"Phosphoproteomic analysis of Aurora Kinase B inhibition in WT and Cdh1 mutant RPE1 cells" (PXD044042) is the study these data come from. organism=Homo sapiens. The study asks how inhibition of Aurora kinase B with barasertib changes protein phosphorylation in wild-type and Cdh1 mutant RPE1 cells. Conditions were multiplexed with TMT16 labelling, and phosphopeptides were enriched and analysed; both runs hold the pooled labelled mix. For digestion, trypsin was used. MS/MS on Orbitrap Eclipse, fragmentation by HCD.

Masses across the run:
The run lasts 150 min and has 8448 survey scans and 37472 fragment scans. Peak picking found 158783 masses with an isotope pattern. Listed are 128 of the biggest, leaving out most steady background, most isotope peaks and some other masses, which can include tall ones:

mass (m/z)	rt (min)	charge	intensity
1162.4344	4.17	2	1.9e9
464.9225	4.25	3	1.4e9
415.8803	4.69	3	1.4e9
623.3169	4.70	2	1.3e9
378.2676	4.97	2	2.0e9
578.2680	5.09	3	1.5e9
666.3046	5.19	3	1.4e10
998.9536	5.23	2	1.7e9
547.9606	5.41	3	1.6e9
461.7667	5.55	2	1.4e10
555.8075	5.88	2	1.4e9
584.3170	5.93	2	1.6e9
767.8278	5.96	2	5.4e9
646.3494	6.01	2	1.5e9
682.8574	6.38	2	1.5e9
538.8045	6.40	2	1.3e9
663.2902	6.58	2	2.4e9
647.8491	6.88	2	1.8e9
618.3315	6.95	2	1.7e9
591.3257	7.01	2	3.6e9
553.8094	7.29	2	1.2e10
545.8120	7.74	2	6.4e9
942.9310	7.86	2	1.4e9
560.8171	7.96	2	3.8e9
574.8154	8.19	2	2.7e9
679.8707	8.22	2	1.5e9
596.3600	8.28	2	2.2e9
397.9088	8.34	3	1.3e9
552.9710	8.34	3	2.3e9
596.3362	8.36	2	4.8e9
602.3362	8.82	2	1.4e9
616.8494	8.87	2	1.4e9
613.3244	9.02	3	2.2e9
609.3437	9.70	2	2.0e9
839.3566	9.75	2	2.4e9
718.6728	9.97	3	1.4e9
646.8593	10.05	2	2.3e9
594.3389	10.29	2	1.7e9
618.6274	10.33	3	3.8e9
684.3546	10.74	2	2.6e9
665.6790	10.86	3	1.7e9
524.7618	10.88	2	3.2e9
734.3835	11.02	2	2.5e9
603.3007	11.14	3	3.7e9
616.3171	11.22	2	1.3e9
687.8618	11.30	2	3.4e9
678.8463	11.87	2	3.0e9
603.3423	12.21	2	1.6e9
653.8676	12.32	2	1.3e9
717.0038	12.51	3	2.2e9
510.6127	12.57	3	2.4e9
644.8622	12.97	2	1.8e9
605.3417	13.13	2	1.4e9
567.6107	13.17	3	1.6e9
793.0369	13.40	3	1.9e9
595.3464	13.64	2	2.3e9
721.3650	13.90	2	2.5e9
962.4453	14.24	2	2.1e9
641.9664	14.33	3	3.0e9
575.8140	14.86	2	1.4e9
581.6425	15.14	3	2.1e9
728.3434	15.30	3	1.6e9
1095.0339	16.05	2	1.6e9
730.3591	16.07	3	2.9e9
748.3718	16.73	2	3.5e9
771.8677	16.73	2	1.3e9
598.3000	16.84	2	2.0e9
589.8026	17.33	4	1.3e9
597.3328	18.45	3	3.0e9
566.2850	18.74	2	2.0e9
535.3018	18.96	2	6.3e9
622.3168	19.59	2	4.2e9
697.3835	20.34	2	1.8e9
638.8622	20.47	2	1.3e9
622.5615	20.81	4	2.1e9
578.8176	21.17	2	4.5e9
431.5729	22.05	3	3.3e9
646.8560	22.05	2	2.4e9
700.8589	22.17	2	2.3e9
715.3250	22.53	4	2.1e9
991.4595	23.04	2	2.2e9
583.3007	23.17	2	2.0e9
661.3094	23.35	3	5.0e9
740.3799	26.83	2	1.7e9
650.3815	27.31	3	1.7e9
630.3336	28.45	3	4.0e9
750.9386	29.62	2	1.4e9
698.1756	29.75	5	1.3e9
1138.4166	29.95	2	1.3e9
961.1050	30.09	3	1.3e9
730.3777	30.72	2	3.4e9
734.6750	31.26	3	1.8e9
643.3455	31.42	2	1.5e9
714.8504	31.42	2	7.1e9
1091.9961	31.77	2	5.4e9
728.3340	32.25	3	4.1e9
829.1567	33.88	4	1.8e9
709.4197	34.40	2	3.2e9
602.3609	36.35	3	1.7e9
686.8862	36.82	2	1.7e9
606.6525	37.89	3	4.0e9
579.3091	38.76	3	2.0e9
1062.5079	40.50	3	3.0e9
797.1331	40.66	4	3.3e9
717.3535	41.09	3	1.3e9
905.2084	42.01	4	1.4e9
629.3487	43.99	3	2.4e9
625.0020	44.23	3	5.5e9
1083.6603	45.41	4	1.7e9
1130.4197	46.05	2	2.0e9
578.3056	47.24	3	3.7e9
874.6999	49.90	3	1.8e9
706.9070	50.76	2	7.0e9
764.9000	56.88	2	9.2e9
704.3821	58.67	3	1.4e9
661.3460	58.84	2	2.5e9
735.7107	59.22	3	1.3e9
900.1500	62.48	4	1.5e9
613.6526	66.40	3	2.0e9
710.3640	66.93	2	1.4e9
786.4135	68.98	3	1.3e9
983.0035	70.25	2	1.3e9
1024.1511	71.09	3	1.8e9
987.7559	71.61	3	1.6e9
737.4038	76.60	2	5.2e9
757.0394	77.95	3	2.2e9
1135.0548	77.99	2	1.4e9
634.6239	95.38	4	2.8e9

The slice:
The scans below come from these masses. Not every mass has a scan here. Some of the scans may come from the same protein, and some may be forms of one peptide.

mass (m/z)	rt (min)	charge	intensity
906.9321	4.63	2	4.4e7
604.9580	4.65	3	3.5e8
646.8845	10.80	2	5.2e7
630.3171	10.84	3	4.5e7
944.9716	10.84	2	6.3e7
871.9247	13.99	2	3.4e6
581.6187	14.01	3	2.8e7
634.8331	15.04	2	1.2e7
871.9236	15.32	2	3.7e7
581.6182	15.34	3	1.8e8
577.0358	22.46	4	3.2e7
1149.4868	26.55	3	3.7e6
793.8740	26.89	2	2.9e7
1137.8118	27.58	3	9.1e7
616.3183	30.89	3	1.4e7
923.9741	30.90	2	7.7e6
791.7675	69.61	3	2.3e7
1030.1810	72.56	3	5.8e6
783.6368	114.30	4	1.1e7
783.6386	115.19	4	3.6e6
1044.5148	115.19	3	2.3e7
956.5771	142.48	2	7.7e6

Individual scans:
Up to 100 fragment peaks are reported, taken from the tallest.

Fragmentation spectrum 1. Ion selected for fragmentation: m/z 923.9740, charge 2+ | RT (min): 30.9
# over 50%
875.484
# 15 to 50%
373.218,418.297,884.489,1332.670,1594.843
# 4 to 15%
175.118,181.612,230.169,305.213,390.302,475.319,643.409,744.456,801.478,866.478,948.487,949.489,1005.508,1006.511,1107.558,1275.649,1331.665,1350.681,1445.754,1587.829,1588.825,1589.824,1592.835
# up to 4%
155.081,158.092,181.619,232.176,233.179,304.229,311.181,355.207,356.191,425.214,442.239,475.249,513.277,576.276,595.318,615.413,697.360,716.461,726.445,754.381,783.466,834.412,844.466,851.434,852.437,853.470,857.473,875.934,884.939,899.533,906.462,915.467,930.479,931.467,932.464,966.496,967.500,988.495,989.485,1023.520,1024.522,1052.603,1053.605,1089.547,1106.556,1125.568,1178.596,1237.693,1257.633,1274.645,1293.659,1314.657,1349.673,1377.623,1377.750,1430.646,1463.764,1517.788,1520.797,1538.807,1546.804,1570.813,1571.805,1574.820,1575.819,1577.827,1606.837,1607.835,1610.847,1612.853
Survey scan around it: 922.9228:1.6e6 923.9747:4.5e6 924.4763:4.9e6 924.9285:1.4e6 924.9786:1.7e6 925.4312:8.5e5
Interpretation: [TMTpro]-LGPATGPPGPSAS[Phospho]PTR (confident, 98%)
Interpreted peaks: y1-NH3 at 158.09, y1 at 175.12, cleaved tag at 305.21, y3-H2O at 355.21, y3-NH3 at 356.19, y3 at 373.22, a1 at 390.30, b1 at 418.30, y4-H3PO4 at 442.24, b2 at 475.32, y5-H3PO4 at 513.28, a4 at 615.41, b4 at 643.41, y7-H3PO4 at 697.36, a5 at 716.46, b5-H2O at 726.45, b5 at 744.46, y8-H3PO4 at 754.38, b6-H2O at 783.47, b6 at 801.48, y9-H3PO4 at 851.43, y10-H3PO4 at 948.49, y11-H3PO4 at 1005.51, b9 at 1052.60, b9 M+1 at 1053.61, y12-H3PO4 at 1106.56, y14-H3PO4 at 1274.65, y15-H3PO4 at 1331.67

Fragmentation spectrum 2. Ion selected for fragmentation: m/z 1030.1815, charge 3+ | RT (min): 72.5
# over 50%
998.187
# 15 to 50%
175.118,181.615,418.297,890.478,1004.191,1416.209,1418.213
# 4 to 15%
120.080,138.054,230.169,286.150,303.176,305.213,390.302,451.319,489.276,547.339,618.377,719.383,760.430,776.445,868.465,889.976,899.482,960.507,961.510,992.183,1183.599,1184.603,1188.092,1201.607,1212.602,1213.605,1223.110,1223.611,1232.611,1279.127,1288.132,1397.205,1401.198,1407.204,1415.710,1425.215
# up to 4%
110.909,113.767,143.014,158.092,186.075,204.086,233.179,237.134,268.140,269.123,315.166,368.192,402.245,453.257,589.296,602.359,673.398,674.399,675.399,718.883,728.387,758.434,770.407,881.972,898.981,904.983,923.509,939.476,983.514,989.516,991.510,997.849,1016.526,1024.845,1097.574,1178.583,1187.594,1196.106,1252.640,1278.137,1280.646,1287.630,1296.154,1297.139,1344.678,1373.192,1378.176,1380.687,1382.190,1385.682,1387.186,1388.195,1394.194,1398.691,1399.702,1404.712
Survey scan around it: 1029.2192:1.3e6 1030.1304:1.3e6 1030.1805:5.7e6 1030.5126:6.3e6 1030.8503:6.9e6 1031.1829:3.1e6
Interpretation: [TMTpro]-IEAGTFSSDLQT[Phospho]PRPGSAESALSVQR (tentative, 50%); else [TMTpro]-IEAGTFSSDLQTPRPGS[Phospho]AESALSVQR (tentative, 50%)
Too few site-determining ions to place the modification firmly.
Interpreted peaks (best match): immonium F at 120.08, y1-NH3 at 158.09, y1 at 175.12, y2-NH3 at 286.15, y2 at 303.18, cleaved tag at 305.21, int. SVQ at 315.17, a1 at 390.30, y3 at 402.25, b1 at 418.30, y4 at 489.28, b2 at 547.34, y5 at 602.36, b3 at 618.38, y6 at 673.40, b4 at 675.40, y14-H2O^2 at 718.88, b5-H2O at 758.43, y7 at 760.43, b5 at 776.45, y17-H3PO4^2 at 889.98, b6 at 923.51, y9 at 960.51, y9 M+1 at 961.51, b8 at 1097.57, y12-H2O at 1183.60, a9 at 1184.60, y12 at 1201.61, b9 at 1212.60, b24-H3PO4^2 at 1344.68

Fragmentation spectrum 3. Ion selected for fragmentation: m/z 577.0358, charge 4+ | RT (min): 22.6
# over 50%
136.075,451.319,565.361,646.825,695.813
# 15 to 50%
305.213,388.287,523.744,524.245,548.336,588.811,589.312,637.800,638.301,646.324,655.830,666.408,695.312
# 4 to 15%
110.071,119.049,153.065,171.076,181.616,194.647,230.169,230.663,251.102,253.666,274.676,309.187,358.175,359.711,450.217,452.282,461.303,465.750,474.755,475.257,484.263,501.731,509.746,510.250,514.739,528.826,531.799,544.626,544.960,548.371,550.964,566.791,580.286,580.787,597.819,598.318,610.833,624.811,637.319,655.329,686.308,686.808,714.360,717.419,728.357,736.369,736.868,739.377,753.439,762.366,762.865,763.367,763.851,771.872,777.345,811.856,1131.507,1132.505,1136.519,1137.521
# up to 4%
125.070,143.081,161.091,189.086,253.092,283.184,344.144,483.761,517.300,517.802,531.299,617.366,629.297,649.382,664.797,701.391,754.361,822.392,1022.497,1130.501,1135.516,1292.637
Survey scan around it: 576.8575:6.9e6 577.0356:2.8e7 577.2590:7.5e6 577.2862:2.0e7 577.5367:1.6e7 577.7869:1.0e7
Interpretation: [TMTpro]-S[Phospho]RSTTELDDYSTNK[TMTpro] (tentative, 50%); else [TMTpro]-SRS[Phospho]TTELDDYSTNK[TMTpro] (tentative, 45%)
Too few site-determining ions to place the modification firmly.
Interpreted peaks (best match): immonium Y at 136.08, int. ST-CO at 161.09, int. ST-H2O at 171.08, int. ST at 189.09, int. YS at 251.10, y2^2 at 283.18, cleaved tag at 305.21, b3-H3PO4^2 at 309.19, int. LDD at 344.14, b3^2 at 358.18, b4-H3PO4^2 at 359.71, b5-H2O^2 at 450.22, y1 at 451.32, b6-H3PO4^2 at 474.76, b6-H2O^2 at 514.74, b6^2 at 523.74, b6^2 M+1 at 524.25, b7-H3PO4^2 at 531.30, y2-NH3 at 548.34, y2 at 565.36, b7^2 at 580.29, b7^2 M+1 at 580.79, b8-H3PO4^2 at 588.81, b8-H3PO4^2 M+1 at 589.31, b3-H3PO4 at 617.37, b8^2 at 637.80, b9-H3PO4^2 at 646.32, y3-NH3 at 649.38, y3 at 666.41, b9-H2O^2 at 686.31, b9-H2O^2 M+1 at 686.81, b9^2 at 695.31, y10-H2O^2 at 736.37, y10-H2O^2 M+1 at 736.87, y4 at 753.44

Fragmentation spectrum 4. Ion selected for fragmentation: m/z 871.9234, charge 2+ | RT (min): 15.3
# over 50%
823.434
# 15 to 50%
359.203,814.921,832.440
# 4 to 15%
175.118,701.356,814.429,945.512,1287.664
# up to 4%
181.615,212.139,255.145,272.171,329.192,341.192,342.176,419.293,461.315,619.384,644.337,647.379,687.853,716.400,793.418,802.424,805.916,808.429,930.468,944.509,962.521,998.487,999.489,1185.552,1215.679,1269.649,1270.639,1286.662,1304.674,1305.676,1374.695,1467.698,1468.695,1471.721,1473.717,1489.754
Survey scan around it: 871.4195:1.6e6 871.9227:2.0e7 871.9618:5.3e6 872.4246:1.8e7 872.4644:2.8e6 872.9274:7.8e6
Interpretation: [TMTpro]-RGES[Phospho]LDNLDSPR (confident, 98%)
Interpreted peaks: y1 at 175.12, y2-NH3 at 255.15, y2 at 272.17, y3-H2O at 341.19, y3-NH3 at 342.18, y3 at 359.20, b1 at 461.32, a3 at 619.38, b3 at 647.38, y6 at 701.36, b4-H3PO4 at 716.40, b6-H3PO4 at 944.51, y9-H3PO4 at 998.49, b9-H3PO4 at 1286.66

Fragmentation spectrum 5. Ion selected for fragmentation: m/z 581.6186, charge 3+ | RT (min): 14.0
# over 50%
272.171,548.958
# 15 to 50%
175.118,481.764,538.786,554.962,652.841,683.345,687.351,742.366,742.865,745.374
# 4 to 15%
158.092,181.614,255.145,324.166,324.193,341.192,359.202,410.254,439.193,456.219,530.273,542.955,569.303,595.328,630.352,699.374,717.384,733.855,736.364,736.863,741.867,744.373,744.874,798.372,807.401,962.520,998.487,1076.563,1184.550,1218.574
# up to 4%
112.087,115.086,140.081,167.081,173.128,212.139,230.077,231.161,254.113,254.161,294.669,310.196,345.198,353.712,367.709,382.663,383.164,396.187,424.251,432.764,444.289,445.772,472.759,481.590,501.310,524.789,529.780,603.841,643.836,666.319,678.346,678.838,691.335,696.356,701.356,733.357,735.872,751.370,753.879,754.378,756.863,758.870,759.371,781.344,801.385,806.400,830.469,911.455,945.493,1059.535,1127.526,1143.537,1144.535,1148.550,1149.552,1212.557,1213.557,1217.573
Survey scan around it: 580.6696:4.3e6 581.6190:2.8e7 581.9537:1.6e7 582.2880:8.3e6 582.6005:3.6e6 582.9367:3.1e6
Interpretation: [TMTpro]-RGESLDNLDS[Phospho]PR (confident, 99%)
Interpreted peaks: immonium R-NH3 at 112.09, y1-NH3 at 158.09, y1 at 175.12, int. DN at 230.08, b1^2 at 231.16, y2-H2O at 254.16, y2-NH3 at 255.15, y2 at 272.17, b3^2 at 324.19, y3-H3PO4 at 341.19, b4^2 at 367.71, b5^2 at 424.25, y4-H3PO4 at 456.22, b6-H2O^2 at 472.76, b6^2 at 481.76, b2-NH3 at 501.31, b7-H2O^2 at 529.78, b7-NH3^2 at 530.27, b7^2 at 538.79, precursor-H3PO4^3 at 548.96, y5-H3PO4 at 569.30, b8^2 at 595.33, b3-NH3 at 630.35, b9-H2O^2 at 643.84, b9^2 at 652.84, y6-H3PO4 at 683.35, b10-H3PO4^2 at 687.35, b4-NH3 at 717.38, b11-H3PO4^2 at 735.87, y7-H3PO4 at 798.37, b5-NH3 at 830.47, y8-H3PO4 at 911.46, b6-NH3 at 945.49, b6 at 962.52, y9-H3PO4 at 998.49, b7-NH3 at 1059.54, b7 at 1076.56, y10-H3PO4 at 1127.53, y11-H3PO4 at 1184.55

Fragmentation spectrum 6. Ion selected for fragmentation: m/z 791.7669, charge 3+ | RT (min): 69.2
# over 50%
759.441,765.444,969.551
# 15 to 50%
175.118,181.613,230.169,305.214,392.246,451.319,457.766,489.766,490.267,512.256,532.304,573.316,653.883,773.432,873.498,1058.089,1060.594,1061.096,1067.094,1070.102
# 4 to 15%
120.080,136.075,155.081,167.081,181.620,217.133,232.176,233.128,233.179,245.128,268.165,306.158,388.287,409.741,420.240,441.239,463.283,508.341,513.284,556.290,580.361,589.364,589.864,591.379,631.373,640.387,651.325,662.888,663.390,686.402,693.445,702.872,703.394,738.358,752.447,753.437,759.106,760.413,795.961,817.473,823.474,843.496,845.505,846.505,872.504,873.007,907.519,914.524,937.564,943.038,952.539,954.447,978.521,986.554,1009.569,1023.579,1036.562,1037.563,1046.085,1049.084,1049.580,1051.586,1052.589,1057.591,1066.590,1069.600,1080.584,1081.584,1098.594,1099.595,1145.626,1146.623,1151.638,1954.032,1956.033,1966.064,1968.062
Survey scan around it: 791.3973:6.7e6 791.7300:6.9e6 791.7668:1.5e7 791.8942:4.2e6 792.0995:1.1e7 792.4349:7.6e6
Interpretation: [TMTpro]-SAS[Phospho]VNK[TMTpro]EPVSLPGIMR (confident, 99%)
Interpreted peaks: y1 at 175.12, int. LPG at 268.17, cleaved tag at 305.21, y2 at 306.16, b1 at 392.25, b2 at 463.28, b3-H3PO4 at 532.30, y5-NH3 at 556.29, y5 at 573.32, b6-H3PO4^2 at 589.36, b6-H3PO4^2 M+1 at 589.86, b4-H3PO4 at 631.37, b7-H3PO4^2 at 653.88, y6 at 686.40, b7^2 at 702.87, precursor-H3PO4^3 at 759.11, y7 at 773.43, y8 at 872.50, y9 at 969.55, y10-H2O at 1080.58, y10-H2O M+1 at 1081.58, y10 at 1098.59, y10 M+1 at 1099.60

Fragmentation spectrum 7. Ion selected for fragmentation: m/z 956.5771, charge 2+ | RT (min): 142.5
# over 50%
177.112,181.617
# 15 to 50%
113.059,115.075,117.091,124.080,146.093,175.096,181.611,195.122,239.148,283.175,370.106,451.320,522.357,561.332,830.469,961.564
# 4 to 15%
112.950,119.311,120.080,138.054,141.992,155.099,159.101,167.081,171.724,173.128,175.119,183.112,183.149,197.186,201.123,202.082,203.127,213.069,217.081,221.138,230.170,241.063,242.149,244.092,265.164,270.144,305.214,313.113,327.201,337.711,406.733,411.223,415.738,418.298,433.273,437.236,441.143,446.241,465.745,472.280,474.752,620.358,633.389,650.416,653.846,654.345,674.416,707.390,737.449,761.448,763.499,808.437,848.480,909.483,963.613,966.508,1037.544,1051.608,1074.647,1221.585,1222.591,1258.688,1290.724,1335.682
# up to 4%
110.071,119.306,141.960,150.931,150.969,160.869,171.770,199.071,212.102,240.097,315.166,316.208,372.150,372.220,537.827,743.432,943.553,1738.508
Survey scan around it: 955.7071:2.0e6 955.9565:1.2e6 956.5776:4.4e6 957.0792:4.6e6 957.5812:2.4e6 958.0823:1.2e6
Interpretation: no confident match

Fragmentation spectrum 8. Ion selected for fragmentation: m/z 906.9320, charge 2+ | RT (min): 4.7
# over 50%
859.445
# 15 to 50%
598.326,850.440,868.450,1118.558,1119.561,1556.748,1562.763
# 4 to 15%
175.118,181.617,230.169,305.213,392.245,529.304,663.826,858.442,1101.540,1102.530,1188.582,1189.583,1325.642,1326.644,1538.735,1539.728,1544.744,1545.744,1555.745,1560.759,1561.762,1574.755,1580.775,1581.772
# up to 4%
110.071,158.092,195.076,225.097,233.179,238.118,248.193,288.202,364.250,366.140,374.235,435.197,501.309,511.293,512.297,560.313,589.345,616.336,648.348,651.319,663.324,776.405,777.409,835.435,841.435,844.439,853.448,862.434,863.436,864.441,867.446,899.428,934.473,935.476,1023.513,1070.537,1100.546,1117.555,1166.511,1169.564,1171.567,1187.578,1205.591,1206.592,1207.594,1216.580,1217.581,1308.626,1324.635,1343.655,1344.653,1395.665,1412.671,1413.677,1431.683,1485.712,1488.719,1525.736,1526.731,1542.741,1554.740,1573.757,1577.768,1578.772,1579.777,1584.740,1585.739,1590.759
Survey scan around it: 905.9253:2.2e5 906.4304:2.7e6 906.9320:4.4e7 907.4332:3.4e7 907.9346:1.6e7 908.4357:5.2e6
Interpretation: [TMTpro]-SHS[Phospho]PSASQSGSQLR (fairly confident, 85%)
Interpreted peaks: immonium H at 110.07, y1-NH3 at 158.09, y1 at 175.12, y2 at 288.20, cleaved tag at 305.21, a1 at 364.25, b1 at 392.25, a2 at 501.31, b2-H2O at 511.29, b2 at 529.30, y5 at 560.31, b3-H3PO4 at 598.33, b6-H3PO4 at 853.45, y8 at 862.43, y11 at 1117.56, b8 at 1166.51

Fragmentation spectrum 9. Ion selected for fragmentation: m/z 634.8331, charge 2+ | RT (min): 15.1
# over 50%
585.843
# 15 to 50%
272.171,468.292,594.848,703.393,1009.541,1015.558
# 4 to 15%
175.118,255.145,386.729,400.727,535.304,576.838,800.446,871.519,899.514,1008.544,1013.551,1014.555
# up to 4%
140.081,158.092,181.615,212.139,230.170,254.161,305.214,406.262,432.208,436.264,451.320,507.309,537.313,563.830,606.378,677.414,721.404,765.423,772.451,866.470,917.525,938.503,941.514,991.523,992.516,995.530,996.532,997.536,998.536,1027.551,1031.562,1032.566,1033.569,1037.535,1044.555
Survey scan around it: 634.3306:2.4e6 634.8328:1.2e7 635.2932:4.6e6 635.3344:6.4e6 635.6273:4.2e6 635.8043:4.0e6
Interpretation: [TMTpro]-TEVS[Phospho]PVPR (confident, 99%)
Interpreted peaks: y1-NH3 at 158.09, y1 at 175.12, y2-H2O at 254.16, y2-NH3 at 255.15, y2 at 272.17, cleaved tag at 305.21, b1 at 406.26, y7^2 at 432.21, y4 at 468.29, a2 at 507.31, b2 at 535.30, y5-H3PO4 at 537.31, precursor-H3PO4^2 at 585.84, a3 at 606.38, b4-H3PO4 at 703.39, y7-H3PO4 at 765.42, b5-H3PO4 at 800.45, b6-H3PO4 at 899.51

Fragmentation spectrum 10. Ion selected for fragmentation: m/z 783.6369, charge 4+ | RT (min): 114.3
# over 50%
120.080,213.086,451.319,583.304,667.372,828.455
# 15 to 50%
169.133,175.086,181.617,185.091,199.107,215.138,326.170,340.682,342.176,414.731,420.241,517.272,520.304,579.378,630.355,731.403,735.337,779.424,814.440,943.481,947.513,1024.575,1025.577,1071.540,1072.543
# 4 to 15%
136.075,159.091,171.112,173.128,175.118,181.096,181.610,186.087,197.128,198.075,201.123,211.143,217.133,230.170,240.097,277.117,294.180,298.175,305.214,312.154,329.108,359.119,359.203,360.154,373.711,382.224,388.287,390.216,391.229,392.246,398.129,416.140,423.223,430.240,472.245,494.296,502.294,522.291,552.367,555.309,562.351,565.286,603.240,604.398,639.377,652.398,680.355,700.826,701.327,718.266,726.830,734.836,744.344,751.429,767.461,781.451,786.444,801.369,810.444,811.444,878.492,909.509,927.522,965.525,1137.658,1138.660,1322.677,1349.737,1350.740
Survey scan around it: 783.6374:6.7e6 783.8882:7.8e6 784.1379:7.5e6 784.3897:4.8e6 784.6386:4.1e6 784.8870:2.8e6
Interpretation: [TMTpro]-SQFFEQGS[Phospho]SDSVVPDLPVPTISAPSR (tentative, 40%); else [TMTpro]-SQFFEQGSSDS[Phospho]VVPDLPVPTISAPSR (doubtful, 30%); else [TMTpro]-SQFFEQGSS[Phospho]DSVVPDLPVPTISAPSR (doubtful, 30%)
Too few site-determining ions to place the modification firmly.
Interpreted peaks (best match): immonium F at 120.08, y1 at 175.12, int. PVP at 294.18, int. VPT at 298.18, cleaved tag at 305.21, int. VPD at 312.15, int. PDL at 326.17, y3-NH3 at 342.18, y3 at 359.20, b1 at 392.25, y8^2 at 414.73, int. PDLP at 423.22, y4 at 430.24, b2-H2O at 502.29, y5 at 517.27, b2 at 520.30, int. PDLPV at 522.29, y6 at 630.36, a3 at 639.38, b3 at 667.37, y7 at 731.40, a4 at 786.44, y8-H2O at 810.44, b4 at 814.44, y8 at 828.46, y9-H2O at 909.51, y9 at 927.52, b5 at 943.48, y10 at 1024.58, b6 at 1071.54, b6 M+1 at 1072.54, y11 at 1137.66, y13 at 1349.74

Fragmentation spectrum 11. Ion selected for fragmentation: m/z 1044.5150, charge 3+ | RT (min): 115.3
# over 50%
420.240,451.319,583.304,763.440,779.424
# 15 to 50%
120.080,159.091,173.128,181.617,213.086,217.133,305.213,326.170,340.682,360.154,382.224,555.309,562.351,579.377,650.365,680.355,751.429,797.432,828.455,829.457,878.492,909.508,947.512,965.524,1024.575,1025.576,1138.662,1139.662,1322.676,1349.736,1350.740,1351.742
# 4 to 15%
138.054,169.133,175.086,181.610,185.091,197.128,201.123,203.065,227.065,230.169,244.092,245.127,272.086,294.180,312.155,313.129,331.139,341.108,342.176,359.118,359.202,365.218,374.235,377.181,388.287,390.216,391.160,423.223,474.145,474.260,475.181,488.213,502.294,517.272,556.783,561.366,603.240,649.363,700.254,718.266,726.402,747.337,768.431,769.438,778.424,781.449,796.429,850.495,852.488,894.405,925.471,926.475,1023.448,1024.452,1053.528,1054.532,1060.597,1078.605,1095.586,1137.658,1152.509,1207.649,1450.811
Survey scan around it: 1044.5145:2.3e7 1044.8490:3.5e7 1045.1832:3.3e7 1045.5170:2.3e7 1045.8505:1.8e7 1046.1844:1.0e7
Interpretation: [TMTpro]-S[Phospho]QFFEQGSSDSVVPDLPVPTISAPSR (fairly confident, 90%)
Interpreted peaks: immonium F at 120.08, cleaved tag at 305.21, y3-NH3 at 342.18, y3 at 359.20, b2-H3PO4 at 502.29, y5 at 517.27, b3-H3PO4 at 649.36, b3 at 747.34, b4-H3PO4 at 796.43, y8 at 828.46, b4 at 894.41, y9-H2O at 909.51, b5-H3PO4 at 925.47, b5 at 1023.45, b5 M+1 at 1024.45, y10 at 1024.58, b6-H3PO4 at 1053.53, y11 at 1137.66, y13 at 1349.74

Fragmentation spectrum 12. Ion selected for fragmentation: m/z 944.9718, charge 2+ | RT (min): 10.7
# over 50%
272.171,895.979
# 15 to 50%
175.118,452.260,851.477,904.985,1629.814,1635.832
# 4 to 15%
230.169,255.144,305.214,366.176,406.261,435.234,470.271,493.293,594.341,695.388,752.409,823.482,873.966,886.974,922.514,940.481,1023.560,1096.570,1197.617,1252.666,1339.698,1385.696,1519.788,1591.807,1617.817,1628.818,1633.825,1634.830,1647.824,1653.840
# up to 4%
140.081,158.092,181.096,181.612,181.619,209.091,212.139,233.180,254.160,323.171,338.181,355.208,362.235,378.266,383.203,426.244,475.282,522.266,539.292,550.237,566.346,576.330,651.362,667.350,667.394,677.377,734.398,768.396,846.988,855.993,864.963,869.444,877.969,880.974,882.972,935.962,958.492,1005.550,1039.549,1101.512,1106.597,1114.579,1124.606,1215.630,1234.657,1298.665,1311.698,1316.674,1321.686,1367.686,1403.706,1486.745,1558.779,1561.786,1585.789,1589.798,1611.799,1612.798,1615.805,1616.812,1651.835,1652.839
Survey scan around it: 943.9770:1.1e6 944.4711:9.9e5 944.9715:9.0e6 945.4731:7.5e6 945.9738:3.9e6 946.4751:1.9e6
Interpretation: [TMTpro]-TSTTGVATTQSPT[Phospho]PR (confident, 98%)
Interpreted peaks: y1-NH3 at 158.09, y1 at 175.12, y2-H2O at 254.16, y2-NH3 at 255.14, y2 at 272.17, cleaved tag at 305.21, y3-H3PO4 at 355.21, a1 at 378.27, b1 at 406.26, y4-H3PO4 at 452.26, b2-H2O at 475.28, b2 at 493.29, y5-H3PO4 at 539.29, y4 at 550.24, a3 at 566.35, b3-H2O at 576.33, b3 at 594.34, y6-H3PO4 at 667.35, a4 at 667.39, b4-H2O at 677.38, b4 at 695.39, b5-H2O at 734.40, b5 at 752.41, y7-H3PO4 at 768.40, a6 at 823.48, b6 at 851.48, y8-H3PO4 at 869.44, precursor-H3PO4^2 at 895.98, b7 at 922.51, precursor-H2O^2 at 935.96, y9-H3PO4 at 940.48, b8-H2O at 1005.55, b8 at 1023.56, y10-H3PO4 at 1039.55, y11-H3PO4 at 1096.57, b9-H2O at 1106.60, b9 at 1124.61, y12-H3PO4 at 1197.62, b10-H2O at 1234.66, b10 at 1252.67, y13-H3PO4 at 1298.67, a11 at 1311.70, b11-H2O at 1321.69, b11 at 1339.70, y14-H3PO4 at 1385.70, b13-H3PO4 at 1519.79

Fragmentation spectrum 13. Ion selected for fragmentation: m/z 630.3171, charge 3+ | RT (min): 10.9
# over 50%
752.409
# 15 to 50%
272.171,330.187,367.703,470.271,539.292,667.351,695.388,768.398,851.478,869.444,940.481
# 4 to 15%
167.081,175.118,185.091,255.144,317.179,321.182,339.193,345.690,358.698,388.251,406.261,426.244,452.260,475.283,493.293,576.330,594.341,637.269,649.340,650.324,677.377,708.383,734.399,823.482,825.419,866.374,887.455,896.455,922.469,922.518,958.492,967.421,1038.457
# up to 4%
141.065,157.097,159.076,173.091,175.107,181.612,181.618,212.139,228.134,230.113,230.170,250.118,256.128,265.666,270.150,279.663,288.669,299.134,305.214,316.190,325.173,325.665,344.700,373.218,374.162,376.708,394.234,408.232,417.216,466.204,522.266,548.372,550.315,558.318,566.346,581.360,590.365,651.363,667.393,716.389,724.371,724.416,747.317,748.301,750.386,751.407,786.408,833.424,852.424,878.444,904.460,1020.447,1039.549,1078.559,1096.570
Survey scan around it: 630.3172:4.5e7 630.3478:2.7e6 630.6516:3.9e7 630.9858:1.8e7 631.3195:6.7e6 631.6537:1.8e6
Same neutral mass as scan 12, at another charge and at about the same time. A modification may sit on another residue here, which would move the fragments between the two sites. The peaks in common include scan 12's b2, b3, b4, b5, b6, b7, y1 and y2.
Interpretation: [TMTpro]-TSTTGVATTQS[Phospho]PTPR (confident, 99%)
Interpreted peaks: int. TG-H2O at 141.07, int. GV at 157.10, int. TG at 159.08, int. AT at 173.09, y1 at 175.12, int. GVA at 228.13, int. TQ at 230.11, y2-NH3 at 255.14, y5-H3PO4^2 at 270.15, y2 at 272.17, cleaved tag at 305.21, y3 at 373.22, y6-H2O^2 at 374.16, b1 at 406.26, y4-H2O at 452.26, y4 at 470.27, b2-H2O at 475.28, b2 at 493.29, y5-H3PO4 at 539.29, a3 at 566.35, b3-H2O at 576.33, b3 at 594.34, y5 at 637.27, y6-H3PO4 at 667.35, a4 at 667.39, b4-H2O at 677.38, b4 at 695.39, a5 at 724.42, b5-H2O at 734.40, y6-H2O at 747.32, y6-NH3 at 748.30, b5 at 752.41, y7-H3PO4 at 768.40, a6 at 823.48, b6 at 851.48, y7 at 866.37, y8-H3PO4 at 869.44, b7 at 922.52, y9-H3PO4 at 940.48, y8 at 967.42, y9-H2O at 1020.45, y9 at 1038.46, y10-H3PO4 at 1039.55, y11-H3PO4 at 1096.57

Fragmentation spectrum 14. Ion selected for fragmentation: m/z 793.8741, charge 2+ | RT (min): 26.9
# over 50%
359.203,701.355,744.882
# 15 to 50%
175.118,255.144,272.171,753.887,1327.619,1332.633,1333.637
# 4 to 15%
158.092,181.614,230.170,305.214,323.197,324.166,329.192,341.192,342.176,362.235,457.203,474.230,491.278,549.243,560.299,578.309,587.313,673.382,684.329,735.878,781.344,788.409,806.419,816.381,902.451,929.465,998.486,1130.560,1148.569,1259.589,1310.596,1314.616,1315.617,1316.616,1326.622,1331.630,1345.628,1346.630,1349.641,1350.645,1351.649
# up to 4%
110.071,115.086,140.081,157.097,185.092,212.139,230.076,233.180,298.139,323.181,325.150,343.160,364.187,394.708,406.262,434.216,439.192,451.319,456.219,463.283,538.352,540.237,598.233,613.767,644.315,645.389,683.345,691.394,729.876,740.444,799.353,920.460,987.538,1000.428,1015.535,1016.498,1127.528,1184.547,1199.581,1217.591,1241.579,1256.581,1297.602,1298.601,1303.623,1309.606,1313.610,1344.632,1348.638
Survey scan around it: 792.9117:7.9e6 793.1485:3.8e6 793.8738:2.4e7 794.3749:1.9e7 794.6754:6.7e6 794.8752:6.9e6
Compared with scan 4, the neutral mass is about 156.10 Da lighter. The peaks in common include that scan's y1, y2, y3 and y6. Shifted by that mass: scan 4's b3 to 491.28 (b2 here).
Interpretation: [TMTpro]-GES[Phospho]LDNLDSPR (confident, 99%)
Interpreted peaks: int. SP-CO at 157.10, y1-NH3 at 158.09, y1 at 175.12, int. SP at 185.09, int. DN at 230.08, y2-NH3 at 255.14, y2 at 272.17, cleaved tag at 305.21, y3-H2O at 341.19, y3-NH3 at 342.18, int. LDN at 343.16, y3 at 359.20, b1 at 362.24, y4-H2O at 456.22, y4-NH3 at 457.20, a2 at 463.28, y4 at 474.23, b2 at 491.28, b3-H3PO4 at 560.30, y5 at 587.31, b4-H3PO4 at 673.38, y6-H2O at 683.35, y6-NH3 at 684.33, y6 at 701.36, precursor-H3PO4^2 at 744.88, b5-H3PO4 at 788.41, y7-NH3 at 799.35, y7 at 816.38, b6-H3PO4 at 902.45, y8 at 929.47, y9-H3PO4 at 998.49, b6 at 1000.43, b7-H3PO4 at 1015.54, y10-H3PO4 at 1127.53, b8-H3PO4 at 1130.56, b9-H3PO4 at 1217.59

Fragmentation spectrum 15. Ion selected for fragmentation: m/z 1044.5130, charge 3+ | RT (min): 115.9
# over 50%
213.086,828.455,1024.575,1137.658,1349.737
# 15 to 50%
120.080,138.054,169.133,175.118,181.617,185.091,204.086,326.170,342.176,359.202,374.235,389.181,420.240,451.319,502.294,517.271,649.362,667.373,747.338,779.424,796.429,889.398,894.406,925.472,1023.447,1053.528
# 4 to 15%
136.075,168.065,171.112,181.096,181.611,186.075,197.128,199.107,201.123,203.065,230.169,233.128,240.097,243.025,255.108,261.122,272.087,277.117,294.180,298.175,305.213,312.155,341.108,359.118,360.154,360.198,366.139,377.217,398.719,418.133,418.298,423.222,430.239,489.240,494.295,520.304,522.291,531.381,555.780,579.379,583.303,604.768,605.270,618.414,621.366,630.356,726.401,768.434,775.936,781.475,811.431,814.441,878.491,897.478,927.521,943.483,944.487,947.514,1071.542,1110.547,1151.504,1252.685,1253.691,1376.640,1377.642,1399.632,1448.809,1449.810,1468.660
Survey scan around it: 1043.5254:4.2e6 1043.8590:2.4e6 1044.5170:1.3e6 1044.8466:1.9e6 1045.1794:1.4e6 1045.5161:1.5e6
The same precursor as scan 11. The peaks in common include that scan's b4, b5, y3, y5, y8, y10, y11 and y13.
Interpretation: [TMTpro]-S[Phospho]QFFEQGSSDSVVPDLPVPTISAPSR (confident, 99%)
Interpreted peaks: immonium F at 120.08, int. VP-CO at 169.13, int. PT-CO at 171.11, y1 at 175.12, int. PT-H2O at 181.10, int. PS at 185.09, int. VP at 197.13, int. PT at 199.11, int. IS at 201.12, int. SD at 203.07, int. PD at 213.09, int. FE at 277.12, int. PVP at 294.18, int. VPT at 298.18, cleaved tag at 305.21, int. VPD at 312.16, int. PDL at 326.17, y3-NH3 at 342.18, y3 at 359.20, int. PDLP at 423.22, y4 at 430.24, b2-H3PO4 at 502.29, y5 at 517.27, int. PDLPV at 522.29, y6 at 630.36, b3-H3PO4 at 649.36, b3 at 747.34, b4-H3PO4 at 796.43, y8-NH3 at 811.43, y8 at 828.46, b4 at 894.41, b5-H3PO4 at 925.47, y9 at 927.52, b5 at 1023.45, y10 at 1024.58, b6-H3PO4 at 1053.53, b7-H3PO4 at 1110.55, y11 at 1137.66, b6 at 1151.50, y12 at 1252.69, y12 M+1 at 1253.69, y13 at 1349.74, b10-H3PO4 at 1399.63, y14 at 1448.81, y14 M+1 at 1449.81

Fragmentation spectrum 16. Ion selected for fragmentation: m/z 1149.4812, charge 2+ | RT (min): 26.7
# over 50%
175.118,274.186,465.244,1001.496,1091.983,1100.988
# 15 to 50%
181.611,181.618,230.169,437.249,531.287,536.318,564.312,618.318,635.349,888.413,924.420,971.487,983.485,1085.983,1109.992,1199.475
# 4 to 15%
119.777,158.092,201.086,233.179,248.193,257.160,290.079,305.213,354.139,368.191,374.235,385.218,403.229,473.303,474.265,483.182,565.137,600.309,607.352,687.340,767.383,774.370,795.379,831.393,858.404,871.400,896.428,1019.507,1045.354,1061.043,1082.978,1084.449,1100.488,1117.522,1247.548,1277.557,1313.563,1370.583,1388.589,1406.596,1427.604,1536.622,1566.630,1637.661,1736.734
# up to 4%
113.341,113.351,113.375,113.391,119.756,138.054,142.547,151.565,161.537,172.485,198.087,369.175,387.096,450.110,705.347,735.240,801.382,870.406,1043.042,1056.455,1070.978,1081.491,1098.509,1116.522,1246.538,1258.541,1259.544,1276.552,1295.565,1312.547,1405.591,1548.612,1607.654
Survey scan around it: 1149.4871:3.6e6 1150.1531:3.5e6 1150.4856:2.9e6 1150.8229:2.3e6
Interpretation: [TMTpro]-C[Carbamidomethyl]VAC[Carbamidomethyl]EC[Carbamidomethyl]DLGGSS[Phospho]SGAEVR (tentative, 50%); else [TMTpro]-C[Carbamidomethyl]VAC[Carbamidomethyl]EC[Carbamidomethyl]DLGGS[Phospho]SSGAEVR (doubtful, 35%); else [TMTpro]-C[Carbamidomethyl]VAC[Carbamidomethyl]EC[Carbamidomethyl]DLGGSSS[Phospho]GAEVR (doubtful, 10%)
Too few site-determining ions to place the modification firmly.
Interpreted peaks (best match): y1-NH3 at 158.09, y1 at 175.12, int. AE at 201.09, y2-NH3 at 257.16, y2 at 274.19, int. C[Carbamidomethyl]E at 290.08, cleaved tag at 305.21, y3-H2O at 385.22, y3 at 403.23, a1 at 437.25, int. C[Carbamidomethyl]EC[Carbamidomethyl] at 450.11, b1 at 465.24, y4 at 474.27, y5 at 531.29, a2 at 536.32, b2 at 564.31, int. C[Carbamidomethyl]EC[Carbamidomethyl]D at 565.14, y6-H2O at 600.31, a3 at 607.35, y6 at 618.32, b3 at 635.35, y7-H3PO4 at 687.34, a4 at 767.38, y8-H3PO4 at 774.37, b4 at 795.38, y9-H3PO4 at 831.39, y10-H3PO4 at 888.41, a5 at 896.43, b5 at 924.42, y11-H3PO4 at 1001.50, a6 at 1056.46, b6 at 1084.45, precursor-H3PO4^2 at 1100.49, y12-H3PO4 at 1116.52, y12-H3PO4 M+1 at 1117.52, b7 at 1199.48, y13-H3PO4 at 1276.55, y14-H3PO4 at 1405.59

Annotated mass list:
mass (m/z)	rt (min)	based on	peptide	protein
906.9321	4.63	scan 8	[TMTpro]-SHS[Phospho]PSASQSGSQLR	LMO7
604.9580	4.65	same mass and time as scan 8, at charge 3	[TMTpro]-SHS[Phospho]PSASQSGSQLR	LMO7
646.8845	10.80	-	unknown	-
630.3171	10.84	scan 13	[TMTpro]-TSTTGVATTQS[Phospho]PTPR	LMO7
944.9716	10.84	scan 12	[TMTpro]-TSTTGVATTQSPT[Phospho]PR	LMO7
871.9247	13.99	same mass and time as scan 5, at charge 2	[TMTpro]-RGESLDNLDS[Phospho]PR	LMO7
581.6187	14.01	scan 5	[TMTpro]-RGESLDNLDS[Phospho]PR	LMO7
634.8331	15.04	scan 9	[TMTpro]-TEVS[Phospho]PVPR	RRP8
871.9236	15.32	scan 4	[TMTpro]-RGES[Phospho]LDNLDSPR	LMO7
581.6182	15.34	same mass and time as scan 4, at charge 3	[TMTpro]-RGES[Phospho]LDNLDSPR	LMO7
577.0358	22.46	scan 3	[TMTpro]-S[Phospho]RSTTELDDYSTNK[TMTpro] (site uncertain)	LMO7
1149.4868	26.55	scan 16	[TMTpro]-C[Carbamidomethyl]VAC[Carbamidomethyl]EC[Carbamidomethyl]DLGGSS[Phospho]SGAEVR (site uncertain)	LMO7
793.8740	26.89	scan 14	[TMTpro]-GES[Phospho]LDNLDSPR	LMO7
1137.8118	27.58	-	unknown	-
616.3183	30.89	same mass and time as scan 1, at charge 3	[TMTpro]-LGPATGPPGPSAS[Phospho]PTR	ZDHHC8
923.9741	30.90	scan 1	[TMTpro]-LGPATGPPGPSAS[Phospho]PTR	ZDHHC8
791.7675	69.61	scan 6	[TMTpro]-SAS[Phospho]VNK[TMTpro]EPVSLPGIMR	LMO7
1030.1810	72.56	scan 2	[TMTpro]-IEAGTFSSDLQT[Phospho]PRPGSAESALSVQR (site uncertain)	ZDHHC8
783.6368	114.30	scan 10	[TMTpro]-SQFFEQGS[Phospho]SDSVVPDLPVPTISAPSR (site uncertain)	LMO7
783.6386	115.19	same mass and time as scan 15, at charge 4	[TMTpro]-S[Phospho]QFFEQGSSDSVVPDLPVPTISAPSR	LMO7
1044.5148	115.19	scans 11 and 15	[TMTpro]-S[Phospho]QFFEQGSSDSVVPDLPVPTISAPSR	LMO7
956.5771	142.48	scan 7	unknown	-

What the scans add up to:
- Scans 1 and 2: 2 peptides of Palmitoyltransferase ZDHHC8 (ZDHHC8, Q9ULC8). These scans cover residues 321-346 and 731-746 of its 765 residues.
- Scans 3, 4, 5, 6, 8, 10, 11, 12, 13, 14, 15 and 16: 8 peptides of LIM domain only protein 7 (LMO7, Q8WWI1). These scans cover residues 1197-1222, 1421-1434, 1491-1518, 1576-1604 and 1643-1660 of its 1683 residues.